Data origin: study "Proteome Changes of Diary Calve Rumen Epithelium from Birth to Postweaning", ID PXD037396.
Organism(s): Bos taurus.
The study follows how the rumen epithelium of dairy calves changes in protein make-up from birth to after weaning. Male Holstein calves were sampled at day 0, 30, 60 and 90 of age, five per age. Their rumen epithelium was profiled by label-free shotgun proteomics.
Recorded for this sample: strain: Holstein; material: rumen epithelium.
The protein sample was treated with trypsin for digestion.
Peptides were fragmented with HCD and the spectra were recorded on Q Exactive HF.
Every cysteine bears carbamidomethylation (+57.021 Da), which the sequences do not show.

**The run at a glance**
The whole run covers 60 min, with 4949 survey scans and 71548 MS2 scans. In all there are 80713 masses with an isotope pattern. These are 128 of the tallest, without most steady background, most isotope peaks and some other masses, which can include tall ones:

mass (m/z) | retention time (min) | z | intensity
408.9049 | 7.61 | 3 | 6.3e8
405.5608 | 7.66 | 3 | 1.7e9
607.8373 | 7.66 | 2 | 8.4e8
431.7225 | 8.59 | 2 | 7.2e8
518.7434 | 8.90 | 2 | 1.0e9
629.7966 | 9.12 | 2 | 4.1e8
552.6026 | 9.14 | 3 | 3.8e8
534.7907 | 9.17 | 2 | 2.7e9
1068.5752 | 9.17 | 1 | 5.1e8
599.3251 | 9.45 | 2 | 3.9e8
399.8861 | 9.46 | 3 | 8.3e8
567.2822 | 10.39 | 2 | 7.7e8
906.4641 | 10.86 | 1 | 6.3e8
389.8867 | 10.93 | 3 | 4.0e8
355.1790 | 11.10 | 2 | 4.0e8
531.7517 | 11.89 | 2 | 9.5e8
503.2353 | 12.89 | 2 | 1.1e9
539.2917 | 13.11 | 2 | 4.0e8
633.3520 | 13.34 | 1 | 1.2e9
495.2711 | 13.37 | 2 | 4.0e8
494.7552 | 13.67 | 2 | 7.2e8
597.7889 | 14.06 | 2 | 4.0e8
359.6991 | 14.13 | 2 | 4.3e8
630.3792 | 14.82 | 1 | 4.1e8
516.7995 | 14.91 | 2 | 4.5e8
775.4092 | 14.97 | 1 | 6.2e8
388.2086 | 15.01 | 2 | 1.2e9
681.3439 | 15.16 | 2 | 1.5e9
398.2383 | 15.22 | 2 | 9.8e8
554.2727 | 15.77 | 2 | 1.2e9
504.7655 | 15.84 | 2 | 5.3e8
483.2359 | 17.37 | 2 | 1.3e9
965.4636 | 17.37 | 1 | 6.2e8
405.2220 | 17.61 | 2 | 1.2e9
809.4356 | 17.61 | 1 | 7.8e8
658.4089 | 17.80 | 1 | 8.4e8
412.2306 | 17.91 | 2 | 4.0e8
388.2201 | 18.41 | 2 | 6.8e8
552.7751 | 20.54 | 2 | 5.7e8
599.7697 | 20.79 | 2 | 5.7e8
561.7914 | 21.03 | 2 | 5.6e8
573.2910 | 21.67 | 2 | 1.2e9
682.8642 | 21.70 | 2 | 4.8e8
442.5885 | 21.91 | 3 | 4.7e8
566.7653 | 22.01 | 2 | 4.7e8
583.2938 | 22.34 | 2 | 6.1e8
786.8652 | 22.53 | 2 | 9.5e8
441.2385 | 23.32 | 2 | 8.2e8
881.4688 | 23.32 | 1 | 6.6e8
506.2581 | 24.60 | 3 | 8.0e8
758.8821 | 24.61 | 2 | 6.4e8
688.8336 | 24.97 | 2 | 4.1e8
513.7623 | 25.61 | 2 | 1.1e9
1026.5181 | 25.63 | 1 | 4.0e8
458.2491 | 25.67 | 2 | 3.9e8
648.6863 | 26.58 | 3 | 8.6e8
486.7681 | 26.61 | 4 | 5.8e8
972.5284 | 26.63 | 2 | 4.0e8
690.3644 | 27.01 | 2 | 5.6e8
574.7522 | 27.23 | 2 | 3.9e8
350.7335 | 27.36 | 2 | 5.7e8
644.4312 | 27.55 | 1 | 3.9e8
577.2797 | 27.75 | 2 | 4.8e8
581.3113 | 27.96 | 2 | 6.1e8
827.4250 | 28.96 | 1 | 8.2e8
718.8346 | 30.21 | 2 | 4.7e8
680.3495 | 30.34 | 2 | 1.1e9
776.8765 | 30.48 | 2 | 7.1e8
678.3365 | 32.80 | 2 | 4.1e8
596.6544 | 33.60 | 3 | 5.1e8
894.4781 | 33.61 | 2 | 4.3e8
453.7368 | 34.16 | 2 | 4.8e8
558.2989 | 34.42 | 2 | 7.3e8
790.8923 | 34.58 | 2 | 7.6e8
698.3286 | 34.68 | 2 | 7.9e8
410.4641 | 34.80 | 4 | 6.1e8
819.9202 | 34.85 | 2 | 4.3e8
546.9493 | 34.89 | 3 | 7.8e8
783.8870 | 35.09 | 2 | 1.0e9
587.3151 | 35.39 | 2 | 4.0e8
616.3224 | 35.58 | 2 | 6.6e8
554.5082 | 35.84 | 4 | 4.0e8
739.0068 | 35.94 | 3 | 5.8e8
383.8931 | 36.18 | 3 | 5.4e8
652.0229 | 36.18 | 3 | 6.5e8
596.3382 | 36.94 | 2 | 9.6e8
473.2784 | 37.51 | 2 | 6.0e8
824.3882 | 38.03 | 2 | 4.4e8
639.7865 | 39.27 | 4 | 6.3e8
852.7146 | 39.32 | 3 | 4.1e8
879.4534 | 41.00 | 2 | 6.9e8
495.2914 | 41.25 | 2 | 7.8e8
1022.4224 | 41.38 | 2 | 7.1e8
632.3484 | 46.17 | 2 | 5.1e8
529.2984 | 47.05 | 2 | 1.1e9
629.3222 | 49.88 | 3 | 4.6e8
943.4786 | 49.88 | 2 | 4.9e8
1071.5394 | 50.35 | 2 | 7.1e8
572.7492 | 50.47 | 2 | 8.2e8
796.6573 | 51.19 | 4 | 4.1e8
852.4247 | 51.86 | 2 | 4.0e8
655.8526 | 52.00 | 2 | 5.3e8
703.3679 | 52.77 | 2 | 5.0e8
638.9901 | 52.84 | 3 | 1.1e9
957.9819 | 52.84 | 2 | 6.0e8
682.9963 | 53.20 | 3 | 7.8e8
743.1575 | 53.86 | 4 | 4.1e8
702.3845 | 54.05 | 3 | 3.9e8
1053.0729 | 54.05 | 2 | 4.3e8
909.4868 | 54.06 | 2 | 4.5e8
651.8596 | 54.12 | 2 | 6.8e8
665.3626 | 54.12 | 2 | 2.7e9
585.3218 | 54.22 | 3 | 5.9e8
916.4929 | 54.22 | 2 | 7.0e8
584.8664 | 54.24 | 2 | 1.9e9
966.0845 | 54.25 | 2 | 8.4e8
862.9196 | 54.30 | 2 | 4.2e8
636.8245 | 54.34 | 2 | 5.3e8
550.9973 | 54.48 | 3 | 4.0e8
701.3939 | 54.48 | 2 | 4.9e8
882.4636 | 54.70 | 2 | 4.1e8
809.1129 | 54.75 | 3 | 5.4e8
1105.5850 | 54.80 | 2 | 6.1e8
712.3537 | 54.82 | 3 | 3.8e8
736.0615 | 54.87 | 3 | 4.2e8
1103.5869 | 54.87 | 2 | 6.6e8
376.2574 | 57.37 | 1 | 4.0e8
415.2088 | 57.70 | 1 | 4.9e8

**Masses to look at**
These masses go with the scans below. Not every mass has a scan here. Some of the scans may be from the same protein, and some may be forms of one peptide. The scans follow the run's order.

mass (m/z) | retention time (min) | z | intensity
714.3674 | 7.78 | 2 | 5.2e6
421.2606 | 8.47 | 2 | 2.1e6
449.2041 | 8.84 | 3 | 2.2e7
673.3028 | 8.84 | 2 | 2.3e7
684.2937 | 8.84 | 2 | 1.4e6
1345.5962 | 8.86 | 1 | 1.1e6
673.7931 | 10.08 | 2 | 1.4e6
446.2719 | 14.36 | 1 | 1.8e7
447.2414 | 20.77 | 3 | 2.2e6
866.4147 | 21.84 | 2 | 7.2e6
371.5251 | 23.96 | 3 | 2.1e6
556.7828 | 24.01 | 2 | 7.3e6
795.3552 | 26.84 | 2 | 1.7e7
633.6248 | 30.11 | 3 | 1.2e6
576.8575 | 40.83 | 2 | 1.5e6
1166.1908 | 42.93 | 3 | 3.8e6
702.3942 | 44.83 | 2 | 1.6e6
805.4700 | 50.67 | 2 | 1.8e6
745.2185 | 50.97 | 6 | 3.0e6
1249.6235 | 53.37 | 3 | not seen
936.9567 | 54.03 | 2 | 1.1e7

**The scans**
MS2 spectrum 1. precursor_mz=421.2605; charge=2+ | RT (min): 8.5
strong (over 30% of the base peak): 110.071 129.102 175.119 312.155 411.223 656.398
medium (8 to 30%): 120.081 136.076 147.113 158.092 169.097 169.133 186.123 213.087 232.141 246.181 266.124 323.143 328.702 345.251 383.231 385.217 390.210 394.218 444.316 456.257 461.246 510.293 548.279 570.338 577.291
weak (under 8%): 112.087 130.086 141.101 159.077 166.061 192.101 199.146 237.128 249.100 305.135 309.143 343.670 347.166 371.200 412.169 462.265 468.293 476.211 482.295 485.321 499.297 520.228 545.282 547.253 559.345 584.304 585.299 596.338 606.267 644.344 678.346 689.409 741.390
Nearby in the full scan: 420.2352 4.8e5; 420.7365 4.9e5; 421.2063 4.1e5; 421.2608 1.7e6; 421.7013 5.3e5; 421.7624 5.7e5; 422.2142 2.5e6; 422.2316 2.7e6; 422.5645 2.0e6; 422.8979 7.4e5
Call: GKPDVVVK
Assignment confidence: 99%
Alternative assignments: none close
Source protein: Acetyl-CoA acetyltransferase, mitochondrial (ACAT1, Q29RZ0)
Interpreted peaks: 129.102 y1-H2O, 656.398 y6, 312.155 int(PDV), 411.223 int(PDVV), 186.123 b2, 147.113 y1, 328.702 y6 2+, 169.097 b2-NH3, 444.316 y4, 246.181 y2, 510.293 int(PDVVV), 345.251 y3, 130.086 y1-NH3, 559.345 y5, 596.338 b6

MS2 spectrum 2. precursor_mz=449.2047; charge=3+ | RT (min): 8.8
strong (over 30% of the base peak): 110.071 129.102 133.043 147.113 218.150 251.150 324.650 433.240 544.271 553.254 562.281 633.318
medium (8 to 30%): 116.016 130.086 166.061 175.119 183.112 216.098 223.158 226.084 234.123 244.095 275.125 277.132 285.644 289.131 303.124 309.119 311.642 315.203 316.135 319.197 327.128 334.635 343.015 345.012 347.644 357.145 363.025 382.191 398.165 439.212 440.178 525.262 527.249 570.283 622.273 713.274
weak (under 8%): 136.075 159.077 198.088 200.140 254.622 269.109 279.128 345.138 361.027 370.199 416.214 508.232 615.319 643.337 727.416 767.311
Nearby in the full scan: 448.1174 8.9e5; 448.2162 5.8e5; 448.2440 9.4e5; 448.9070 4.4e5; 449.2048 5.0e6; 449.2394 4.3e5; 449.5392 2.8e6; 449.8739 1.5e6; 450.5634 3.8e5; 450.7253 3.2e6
Call: IHMGNCAENTAK
Assignment confidence: 99%
Alternative assignments: none close
Source protein: Acetyl-CoA acetyltransferase, mitochondrial (ACAT1, Q29RZ0)
Interpreted peaks: 562.281 y5, 251.150 b2, 633.318 y6, 544.271 y5-H2O, 553.254 b5, 433.240 y4, 147.113 y1, 110.071 imm H, 218.150 y2, 133.043 imm C(cam), 129.102 y1-H2O, 277.132 b5 2+, 382.191 b3, 319.197 y3, 327.128 int(ENT-H2O), 439.212 b4, 130.086 y1-NH3, 216.098 int(NT), 223.158 a2, 357.145 b6 2+, 525.262 a5, 244.095 int(EN), 226.084 int(EN-H2O), 416.214 y4-NH3, 345.138 int(ENT), 198.088 int(NT-H2O), 200.140 y2-H2O, 269.109 int(HM)

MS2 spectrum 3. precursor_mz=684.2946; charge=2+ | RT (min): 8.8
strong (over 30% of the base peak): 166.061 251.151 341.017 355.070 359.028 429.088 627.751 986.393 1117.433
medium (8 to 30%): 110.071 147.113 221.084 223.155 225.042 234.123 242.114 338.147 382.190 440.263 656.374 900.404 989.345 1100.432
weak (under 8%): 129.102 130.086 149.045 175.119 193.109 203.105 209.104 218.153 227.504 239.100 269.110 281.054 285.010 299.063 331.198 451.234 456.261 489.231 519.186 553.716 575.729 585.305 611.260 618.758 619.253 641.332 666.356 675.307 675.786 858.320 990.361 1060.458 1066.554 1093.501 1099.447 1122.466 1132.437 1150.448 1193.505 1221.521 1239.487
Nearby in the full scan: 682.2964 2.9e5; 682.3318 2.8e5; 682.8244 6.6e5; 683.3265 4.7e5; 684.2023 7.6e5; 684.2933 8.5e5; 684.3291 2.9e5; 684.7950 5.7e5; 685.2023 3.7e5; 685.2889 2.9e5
Call: IHMGNCAENTAK plus a sodium ion in place of a proton (+21.982 Da), site not determined
Assignment confidence: 40%
Alternative assignments: none close
Source protein: Acetyl-CoA acetyltransferase, mitochondrial (ACAT1, Q29RZ0), if the peptide is right
Interpreted peaks: 1117.433 y10, 251.151 b2, 627.751 y11 2+, 986.393 y9, 110.071 imm H, 223.155 a2, 382.190 b3, 147.113 y1, 1100.432 y10-NH3, 575.729 b10 2+, 218.153 y2, 129.102 y1-H2O, 618.758 y11-H2O 2+, 130.086 y1-NH3, 1099.447 y10-H2O, 1132.437 b10-H2O, 675.786 precursor-NH3 2+, 1150.448 b10

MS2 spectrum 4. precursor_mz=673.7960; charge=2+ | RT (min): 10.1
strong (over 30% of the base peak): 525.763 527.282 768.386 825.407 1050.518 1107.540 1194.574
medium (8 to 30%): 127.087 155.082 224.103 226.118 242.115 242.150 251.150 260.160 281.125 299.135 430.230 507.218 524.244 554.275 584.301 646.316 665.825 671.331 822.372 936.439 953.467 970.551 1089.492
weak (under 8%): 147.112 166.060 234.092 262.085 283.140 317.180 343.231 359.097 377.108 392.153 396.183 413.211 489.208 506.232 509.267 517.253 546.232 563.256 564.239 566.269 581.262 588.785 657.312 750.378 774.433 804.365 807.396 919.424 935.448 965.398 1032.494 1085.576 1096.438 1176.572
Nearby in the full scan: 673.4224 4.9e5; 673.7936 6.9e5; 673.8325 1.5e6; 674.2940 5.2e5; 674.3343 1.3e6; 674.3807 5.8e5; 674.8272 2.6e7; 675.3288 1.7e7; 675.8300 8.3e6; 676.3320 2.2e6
Call: not identified

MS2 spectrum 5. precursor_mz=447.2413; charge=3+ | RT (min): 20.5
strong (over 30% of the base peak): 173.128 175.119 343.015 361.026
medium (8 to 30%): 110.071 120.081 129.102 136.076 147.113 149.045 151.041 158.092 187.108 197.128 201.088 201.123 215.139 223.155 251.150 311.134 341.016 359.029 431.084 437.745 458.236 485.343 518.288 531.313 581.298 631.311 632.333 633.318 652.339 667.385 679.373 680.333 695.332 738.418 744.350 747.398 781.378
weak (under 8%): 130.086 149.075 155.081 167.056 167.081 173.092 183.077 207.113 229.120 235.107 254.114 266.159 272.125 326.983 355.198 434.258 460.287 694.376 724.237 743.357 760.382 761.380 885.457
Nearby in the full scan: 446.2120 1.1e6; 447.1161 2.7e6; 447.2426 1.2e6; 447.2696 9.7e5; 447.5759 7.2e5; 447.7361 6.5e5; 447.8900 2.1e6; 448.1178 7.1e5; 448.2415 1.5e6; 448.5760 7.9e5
Call: KPEPELDPSSIK
Assignment confidence: 90%
Alternative assignments: none close
Source protein: Calpastatin (Q9XSX1)
Interpreted peaks: 531.313 y5, 581.298 b5, 147.113 y1, 129.102 y1-H2O, 266.159 y5 2+, 130.086 y1-NH3, 355.198 b3, 694.376 b6, 434.258 y4

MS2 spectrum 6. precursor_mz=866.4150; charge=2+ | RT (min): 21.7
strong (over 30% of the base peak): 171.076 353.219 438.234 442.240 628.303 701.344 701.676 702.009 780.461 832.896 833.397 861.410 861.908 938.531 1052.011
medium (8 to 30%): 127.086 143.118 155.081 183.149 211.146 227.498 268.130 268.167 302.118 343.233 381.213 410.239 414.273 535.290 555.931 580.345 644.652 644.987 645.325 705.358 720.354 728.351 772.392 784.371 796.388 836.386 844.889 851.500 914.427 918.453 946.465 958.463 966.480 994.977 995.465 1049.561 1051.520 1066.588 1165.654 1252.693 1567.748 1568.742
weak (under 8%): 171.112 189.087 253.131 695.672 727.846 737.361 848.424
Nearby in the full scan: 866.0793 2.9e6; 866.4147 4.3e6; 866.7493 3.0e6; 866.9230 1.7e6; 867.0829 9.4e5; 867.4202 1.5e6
Call: TSMCSVQSAPPTAAPVK
Assignment confidence: 90%
Alternative assignments: none close
Source protein: a variant or close relative of Calpastatin (Q9XSX1)
Interpreted peaks: 780.461 y8, 438.234 int(PPTAA), 171.076 b2-H2O, 938.531 y10, 343.233 y3, 1066.588 y11, 1049.561 y11-NH3, 851.500 y9, 535.290 int(PPTAAP), 414.273 y4, 1252.693 y13, 1165.654 y12, 772.392 y15 2+, 302.118 b3-H2O, 268.167 int(APV), 189.087 b2

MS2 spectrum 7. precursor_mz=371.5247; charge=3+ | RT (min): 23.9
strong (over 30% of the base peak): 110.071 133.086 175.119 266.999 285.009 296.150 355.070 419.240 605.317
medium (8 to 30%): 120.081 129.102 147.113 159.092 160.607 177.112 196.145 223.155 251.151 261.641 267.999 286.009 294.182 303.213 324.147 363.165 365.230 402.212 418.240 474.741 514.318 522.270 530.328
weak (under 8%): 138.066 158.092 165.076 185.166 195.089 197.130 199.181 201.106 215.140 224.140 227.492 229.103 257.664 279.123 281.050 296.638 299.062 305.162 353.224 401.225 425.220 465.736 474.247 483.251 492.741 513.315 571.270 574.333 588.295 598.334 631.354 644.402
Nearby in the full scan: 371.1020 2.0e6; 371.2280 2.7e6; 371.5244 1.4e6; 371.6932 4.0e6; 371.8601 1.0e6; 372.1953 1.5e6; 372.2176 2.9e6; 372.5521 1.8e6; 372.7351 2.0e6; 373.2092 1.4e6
Call: HLPQDPMFK
Assignment confidence: 99%
Alternative assignments: none close
Source protein: Citrate synthase, mitochondrial (CS, Q29RK1)
Interpreted peaks: 110.071 imm H, 296.150 b5 2+, 251.151 b2, 120.081 imm F, 294.182 y2, 223.155 a2, 522.270 y4, 129.102 y1-H2O, 147.113 y1, 261.641 y4 2+, 425.220 y3

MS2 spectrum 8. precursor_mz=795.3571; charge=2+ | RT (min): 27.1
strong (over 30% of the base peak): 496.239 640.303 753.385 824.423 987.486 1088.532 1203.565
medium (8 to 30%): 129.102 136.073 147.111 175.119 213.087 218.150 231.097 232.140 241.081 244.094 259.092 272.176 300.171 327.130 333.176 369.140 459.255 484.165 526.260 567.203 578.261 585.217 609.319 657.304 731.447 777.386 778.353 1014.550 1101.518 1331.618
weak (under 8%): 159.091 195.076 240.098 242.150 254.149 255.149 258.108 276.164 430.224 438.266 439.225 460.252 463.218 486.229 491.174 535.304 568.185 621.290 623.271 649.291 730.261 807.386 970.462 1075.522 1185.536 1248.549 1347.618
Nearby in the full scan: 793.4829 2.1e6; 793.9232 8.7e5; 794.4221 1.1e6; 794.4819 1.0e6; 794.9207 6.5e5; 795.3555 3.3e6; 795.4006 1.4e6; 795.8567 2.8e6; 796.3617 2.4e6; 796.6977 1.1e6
Call: EEQDTYALNSYTR
Assignment confidence: 99%
Alternative assignments: none close
Source protein: Acetyl-CoA acetyltransferase, mitochondrial (ACAT1, Q29RZ0)
Interpreted peaks: 824.423 y7, 987.486 y8, 753.385 y6, 640.303 y5, 1203.565 y10, 1088.532 y9, 369.140 b3-H2O, 526.260 y4, 241.081 b2-H2O, 1331.618 y11, 585.217 b5-H2O, 231.097 a2, 175.119 y1, 244.094 int(QD), 657.304 y11-H2O 2+, 484.165 b4-H2O, 259.092 b2, 136.073 imm Y, 258.108 int(EQ), 276.164 y2, 439.225 y3, 623.271 y5-NH3, 240.098 int(EQ-H2O), 970.462 y8-NH3

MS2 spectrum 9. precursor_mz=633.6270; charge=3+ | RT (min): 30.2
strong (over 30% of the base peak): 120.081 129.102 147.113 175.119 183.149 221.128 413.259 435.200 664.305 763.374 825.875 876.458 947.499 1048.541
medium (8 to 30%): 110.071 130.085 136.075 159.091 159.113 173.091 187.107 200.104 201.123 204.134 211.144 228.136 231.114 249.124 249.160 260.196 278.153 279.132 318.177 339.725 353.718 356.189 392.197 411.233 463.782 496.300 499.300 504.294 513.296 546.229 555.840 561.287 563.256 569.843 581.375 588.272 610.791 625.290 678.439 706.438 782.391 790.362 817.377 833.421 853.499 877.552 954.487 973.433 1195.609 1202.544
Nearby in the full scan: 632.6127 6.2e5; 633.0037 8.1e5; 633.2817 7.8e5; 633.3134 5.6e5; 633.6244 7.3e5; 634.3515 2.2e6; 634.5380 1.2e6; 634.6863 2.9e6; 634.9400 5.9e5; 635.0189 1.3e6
Call: TFAGAMTPQEEEEFRR
Assignment confidence: 60%
Alternative assignments: none close
Source protein: DNA replication licensing factor MCM5 (MCM5, Q0V8B7), if the peptide is right
Interpreted peaks: 221.128 a2, 825.875 y14 2+, 120.081 imm F, 175.119 y1, 790.362 y13 2+, 249.124 b2, 1202.544 y9-NH3, 231.114 b2-H2O, 817.377 y14-NH3 2+
Probable second peptide in the scan: RPNKPLFTALVTQCQK (3+), giving 147.113 y1, 435.200 y3, 496.300 b4, 664.305 y5, 706.438 b6, 763.374 y6, 853.499 b7, 876.458 y7, 947.499 y8, 1048.541 y9, 1195.609 y10

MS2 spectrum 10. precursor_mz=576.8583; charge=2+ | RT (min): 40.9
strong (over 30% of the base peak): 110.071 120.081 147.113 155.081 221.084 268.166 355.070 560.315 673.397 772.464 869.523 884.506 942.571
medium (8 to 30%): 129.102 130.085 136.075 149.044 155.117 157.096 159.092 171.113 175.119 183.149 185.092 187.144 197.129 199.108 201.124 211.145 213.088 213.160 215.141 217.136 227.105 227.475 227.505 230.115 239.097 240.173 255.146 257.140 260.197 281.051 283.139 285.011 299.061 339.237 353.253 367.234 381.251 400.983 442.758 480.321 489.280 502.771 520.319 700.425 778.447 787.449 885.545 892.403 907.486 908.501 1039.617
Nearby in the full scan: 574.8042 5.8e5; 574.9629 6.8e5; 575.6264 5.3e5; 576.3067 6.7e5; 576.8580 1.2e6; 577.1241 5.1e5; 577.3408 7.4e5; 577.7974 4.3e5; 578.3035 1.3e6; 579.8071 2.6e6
Call: IPGIVIAASGVR
Assignment confidence: 99%
Alternative assignments: none close
Source protein: DNA replication licensing factor MCM5 (MCM5, Q0V8B7)
Interpreted peaks: 673.397 y7, 772.464 y8, 268.166 b3, 942.571 y10, 560.315 y6, 367.234 int(PGIV), 175.119 y1, 1039.617 y11, 183.149 a2, 489.280 y5, 230.115 int(AAS), 520.319 y11 2+, 353.253 a4, 240.173 a3, 885.545 y9, 480.321 b5, 211.145 b2, 381.251 b4

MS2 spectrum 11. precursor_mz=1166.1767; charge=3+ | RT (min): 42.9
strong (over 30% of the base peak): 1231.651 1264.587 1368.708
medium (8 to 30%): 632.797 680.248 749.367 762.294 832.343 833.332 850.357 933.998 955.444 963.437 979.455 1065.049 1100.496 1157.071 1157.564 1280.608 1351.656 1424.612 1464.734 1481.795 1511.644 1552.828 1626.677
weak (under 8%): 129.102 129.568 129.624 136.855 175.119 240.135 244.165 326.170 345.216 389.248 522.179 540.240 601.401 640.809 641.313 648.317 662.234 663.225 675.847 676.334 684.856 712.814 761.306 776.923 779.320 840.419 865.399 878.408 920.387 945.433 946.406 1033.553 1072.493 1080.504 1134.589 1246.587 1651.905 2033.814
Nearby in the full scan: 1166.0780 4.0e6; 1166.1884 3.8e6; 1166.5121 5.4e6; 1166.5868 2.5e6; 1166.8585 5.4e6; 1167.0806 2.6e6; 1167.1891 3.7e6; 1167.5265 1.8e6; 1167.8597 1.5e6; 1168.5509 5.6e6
Call: ASEKPAGAQDPIDALSGDFDSCPSTTETSTDTPK
Assignment confidence: 90%
Alternative assignments: none close
Source protein: Calpastatin (Q9XSX1)
Interpreted peaks: 1264.587 y12, 955.444 b10, 1511.644 y14, 1464.734 b15, 632.797 y12 2+, 1424.612 y13, 979.455 y9, 749.367 y7, 1626.677 y15, 1351.656 b14, 1280.608 b13, 244.165 y2, 326.170 int(DPI), 540.240 int(PAGAQD), 676.334 b14 2+, 1080.504 y10, 648.317 y6, 129.102 y1-H2O, 641.313 b13 2+ isotope, 1246.587 y12-H2O, 878.408 y8, 840.419 b9, 640.809 b13 2+, 345.216 y3, 712.814 y13 2+

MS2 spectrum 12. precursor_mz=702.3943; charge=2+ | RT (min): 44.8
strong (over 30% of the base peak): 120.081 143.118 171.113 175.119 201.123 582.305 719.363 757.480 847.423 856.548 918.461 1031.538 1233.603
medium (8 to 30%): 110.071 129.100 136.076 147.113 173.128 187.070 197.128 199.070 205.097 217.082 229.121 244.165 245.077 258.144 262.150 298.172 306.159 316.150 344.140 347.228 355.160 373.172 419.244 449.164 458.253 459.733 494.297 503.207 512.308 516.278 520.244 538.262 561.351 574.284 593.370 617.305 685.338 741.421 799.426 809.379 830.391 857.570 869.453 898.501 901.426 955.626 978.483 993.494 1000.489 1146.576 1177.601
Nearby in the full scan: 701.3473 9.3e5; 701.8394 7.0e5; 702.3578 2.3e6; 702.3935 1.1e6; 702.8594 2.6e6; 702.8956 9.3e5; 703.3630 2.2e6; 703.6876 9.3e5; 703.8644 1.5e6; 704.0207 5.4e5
Call: FGN(deam)EVVPVTITVK
Assignment confidence: 98%
Alternative assignments: none close
Source protein: Acetyl-CoA acetyltransferase, mitochondrial (ACAT1, Q29RZ0)
Interpreted peaks: 757.480 y7, 120.081 imm F, 856.548 y8, 955.626 y9, 347.228 y3, 449.164 b4, 147.113 y1, 205.097 b2, 129.100 y1-H2O

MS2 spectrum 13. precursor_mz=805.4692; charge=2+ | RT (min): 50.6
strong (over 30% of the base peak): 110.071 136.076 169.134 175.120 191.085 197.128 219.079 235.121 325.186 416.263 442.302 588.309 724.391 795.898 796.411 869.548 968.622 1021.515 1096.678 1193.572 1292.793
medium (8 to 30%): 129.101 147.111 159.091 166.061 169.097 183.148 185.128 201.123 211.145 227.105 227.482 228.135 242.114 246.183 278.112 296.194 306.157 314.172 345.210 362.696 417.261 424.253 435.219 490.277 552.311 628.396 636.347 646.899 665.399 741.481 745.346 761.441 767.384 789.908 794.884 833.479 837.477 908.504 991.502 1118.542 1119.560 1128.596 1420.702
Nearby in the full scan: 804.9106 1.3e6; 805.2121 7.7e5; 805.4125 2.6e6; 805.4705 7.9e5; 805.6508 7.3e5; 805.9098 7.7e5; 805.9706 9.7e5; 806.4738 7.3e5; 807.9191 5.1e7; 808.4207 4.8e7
Call: SMVPVQVQLSVPVVK
Assignment confidence: 99%
Alternative assignments: none close
Source protein: Regulator of chromosome condensation (RCC1, A0A3Q1LX10)
Interpreted peaks: 219.079 b2, 442.302 y4, 191.085 a2, 325.186 int(PVQ), 1292.793 y12, 869.548 y8, 1096.678 y10, 968.622 y9, 741.481 y7, 646.899 y12 2+, 129.101 y1-H2O, 147.111 y1, 424.253 int(VPVQ), 296.194 int(VPV), 628.396 y6, 552.311 int(PVQVQ), 665.399 int(PVQVQL), 246.183 y2

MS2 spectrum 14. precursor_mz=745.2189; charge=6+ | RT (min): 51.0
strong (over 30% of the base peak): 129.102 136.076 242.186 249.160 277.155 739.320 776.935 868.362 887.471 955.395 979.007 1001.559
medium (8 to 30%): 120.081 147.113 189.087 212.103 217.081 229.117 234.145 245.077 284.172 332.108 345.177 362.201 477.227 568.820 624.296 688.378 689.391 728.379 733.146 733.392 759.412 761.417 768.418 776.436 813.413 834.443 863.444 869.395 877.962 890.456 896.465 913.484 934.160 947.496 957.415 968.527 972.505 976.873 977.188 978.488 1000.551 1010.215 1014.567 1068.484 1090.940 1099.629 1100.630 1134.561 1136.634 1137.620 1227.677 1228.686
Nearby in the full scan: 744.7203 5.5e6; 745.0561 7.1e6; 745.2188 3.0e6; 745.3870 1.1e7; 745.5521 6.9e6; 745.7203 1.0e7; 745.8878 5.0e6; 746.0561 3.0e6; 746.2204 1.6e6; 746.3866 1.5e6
Call: LKPATDKDGKPLLPEAEEKPKPLSESELIDELSEDFDQSK
Assignment confidence: 90%
Alternative assignments: none close
Source protein: Calpastatin (Q9XSX1)
Interpreted peaks: 129.102 y1-H2O, 955.395 y8, 739.320 y6, 242.186 b2, 868.362 y7, 624.296 y5, 976.873 b27 3+, 477.227 y4, 1014.567 b28 3+, 120.081 imm F, 234.145 y2, 332.108 int(SED), 362.201 y3, 147.113 y1, 1068.484 y9, 869.395 y15-NH3 2+, 345.177 y3-NH3

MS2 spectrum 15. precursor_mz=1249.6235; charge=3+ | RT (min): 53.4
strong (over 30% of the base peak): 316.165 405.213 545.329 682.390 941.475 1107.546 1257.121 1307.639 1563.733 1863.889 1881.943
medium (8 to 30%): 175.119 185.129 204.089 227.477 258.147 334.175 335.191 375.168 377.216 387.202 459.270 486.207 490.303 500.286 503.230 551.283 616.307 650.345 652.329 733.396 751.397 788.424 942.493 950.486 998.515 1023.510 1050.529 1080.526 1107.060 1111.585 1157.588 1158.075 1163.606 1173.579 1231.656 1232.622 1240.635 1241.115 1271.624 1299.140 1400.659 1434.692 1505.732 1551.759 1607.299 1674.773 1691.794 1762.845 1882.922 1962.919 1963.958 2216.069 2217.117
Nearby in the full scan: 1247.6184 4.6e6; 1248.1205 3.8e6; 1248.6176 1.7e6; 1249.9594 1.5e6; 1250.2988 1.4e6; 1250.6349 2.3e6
Call: FSVAIQTCLITPAEGPVVTAQYECLGCVHPISTK
Assignment confidence: 99%
Alternative assignments: none close
Source protein: Kininogen-1 (KNG1, P01044) (or a close relative)
Interpreted peaks: 545.329 y5, 1257.121 y23 2+, 405.213 b4, 1863.889 y16, 1307.639 y24 2+, 316.165 b3-H2O, 941.475 y8, 1563.733 y13, 682.390 y6, 1400.659 y12, 1271.624 y11, 1691.794 y14, 998.515 y9, 1762.845 y15, 334.175 b3, 1962.919 y17, 335.191 y3, 258.147 int(SVA), 375.168 int(TCL), 1111.585 y10, 500.286 b5-H2O, 551.283 int(PAEGPV), 1299.140 y24-NH3 2+, 377.216 a4, 185.129 int(AI), 1674.773 y14-NH3, 387.202 b4-H2O, 503.230 int(IQTC), 2216.069 y20

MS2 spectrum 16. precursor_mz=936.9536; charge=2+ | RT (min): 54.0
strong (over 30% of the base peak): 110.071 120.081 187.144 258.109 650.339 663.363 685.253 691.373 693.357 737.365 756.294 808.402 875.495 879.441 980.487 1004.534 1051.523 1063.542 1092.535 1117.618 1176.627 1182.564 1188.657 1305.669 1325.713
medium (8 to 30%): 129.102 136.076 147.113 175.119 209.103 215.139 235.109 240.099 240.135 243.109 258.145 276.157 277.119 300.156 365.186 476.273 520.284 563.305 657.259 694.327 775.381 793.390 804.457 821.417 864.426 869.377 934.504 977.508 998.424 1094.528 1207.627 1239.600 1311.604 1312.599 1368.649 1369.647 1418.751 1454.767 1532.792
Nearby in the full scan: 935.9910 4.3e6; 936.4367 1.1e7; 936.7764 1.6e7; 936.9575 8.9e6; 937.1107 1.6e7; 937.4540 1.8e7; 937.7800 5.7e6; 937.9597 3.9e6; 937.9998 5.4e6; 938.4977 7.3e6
Call: DAMTEHALEALSASLGTR
Assignment confidence: 99%
Alternative assignments: none close
Source protein: Calpastatin (Q9XSX1)
Interpreted peaks: 1188.657 y12, 1117.618 y11, 879.441 y17 2+, 1004.534 y10, 1325.713 y13, 875.495 y9, 756.294 b7, 110.071 imm H, 685.253 b6, 663.363 y13 2+, 691.373 y7, 804.457 y8, 869.377 b8, 175.119 y1, 998.424 b9, 1454.767 y14
Probable second peptide in the scan: EKLCYVALDFEQEMATAASSSSLEK (3+), giving 147.113 y1, 258.145 b2, 276.157 y2, 476.273 y4, 563.305 y5, 650.339 y6, 737.365 y7, 793.390 b6, 808.402 y8, 864.426 b7, 977.508 b8, 980.487 y10, 1051.523 y11, 1092.535 b9, 1182.564 y12, 1239.600 b10, 1311.604 y13, 1368.649 b11

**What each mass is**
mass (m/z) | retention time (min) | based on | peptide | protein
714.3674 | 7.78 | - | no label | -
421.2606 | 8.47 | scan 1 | GKPDVVVK | ACAT1
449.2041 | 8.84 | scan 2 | IHMGNCAENTAK | ACAT1
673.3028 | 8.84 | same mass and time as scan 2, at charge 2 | IHMGNCAENTAK | ACAT1
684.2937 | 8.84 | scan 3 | IHMGNCAENTAK with a sodium ion in place of a proton (+21.982 Da) (unlocalised) (only a guess) | ACAT1, if the peptide is right
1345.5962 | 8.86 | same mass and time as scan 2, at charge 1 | IHMGNCAENTAK | ACAT1
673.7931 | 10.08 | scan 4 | no label | -
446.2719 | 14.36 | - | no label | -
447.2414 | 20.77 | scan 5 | KPEPELDPSSIK | Calpastatin (Q9XSX1)
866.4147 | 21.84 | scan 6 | TSMCSVQSAPPTAAPVK | a variant or close relative of Calpastatin (Q9XSX1)
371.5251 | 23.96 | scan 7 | HLPQDPMFK | CS
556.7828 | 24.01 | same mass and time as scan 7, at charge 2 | HLPQDPMFK | CS
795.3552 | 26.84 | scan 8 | EEQDTYALNSYTR | ACAT1
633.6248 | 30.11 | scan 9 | TFAGAMTPQEEEEFRR (uncertain) | MCM5, if the peptide is right
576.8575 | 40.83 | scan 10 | IPGIVIAASGVR | MCM5
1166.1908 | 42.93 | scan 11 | ASEKPAGAQDPIDALSGDFDSCPSTTETSTDTPK | Calpastatin (Q9XSX1)
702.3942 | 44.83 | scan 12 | FGN(deam)EVVPVTITVK | ACAT1
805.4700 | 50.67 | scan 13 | SMVPVQVQLSVPVVK | RCC1
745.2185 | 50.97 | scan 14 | LKPATDKDGKPLLPEAEEKPKPLSESELIDELSEDFDQSK | Calpastatin (Q9XSX1)
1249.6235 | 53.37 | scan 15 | FSVAIQTCLITPAEGPVVTAQYECLGCVHPISTK | KNG1 (or a close relative)
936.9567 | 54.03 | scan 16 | DAMTEHALEALSASLGTR | Calpastatin (Q9XSX1)

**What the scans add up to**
- Scans 1, 2, 8 and 12: 4 peptides of Acetyl-CoA acetyltransferase, mitochondrial (ACAT1, Q29RZ0). These scans cover residues 186-197, 204-216 and 226-246 of its 422 residues. Scan 3 may belong here too.
- Scans 5, 6, 11, 14 and 16: 5 peptides of Calpastatin (Q9XSX1) or of its close relatives.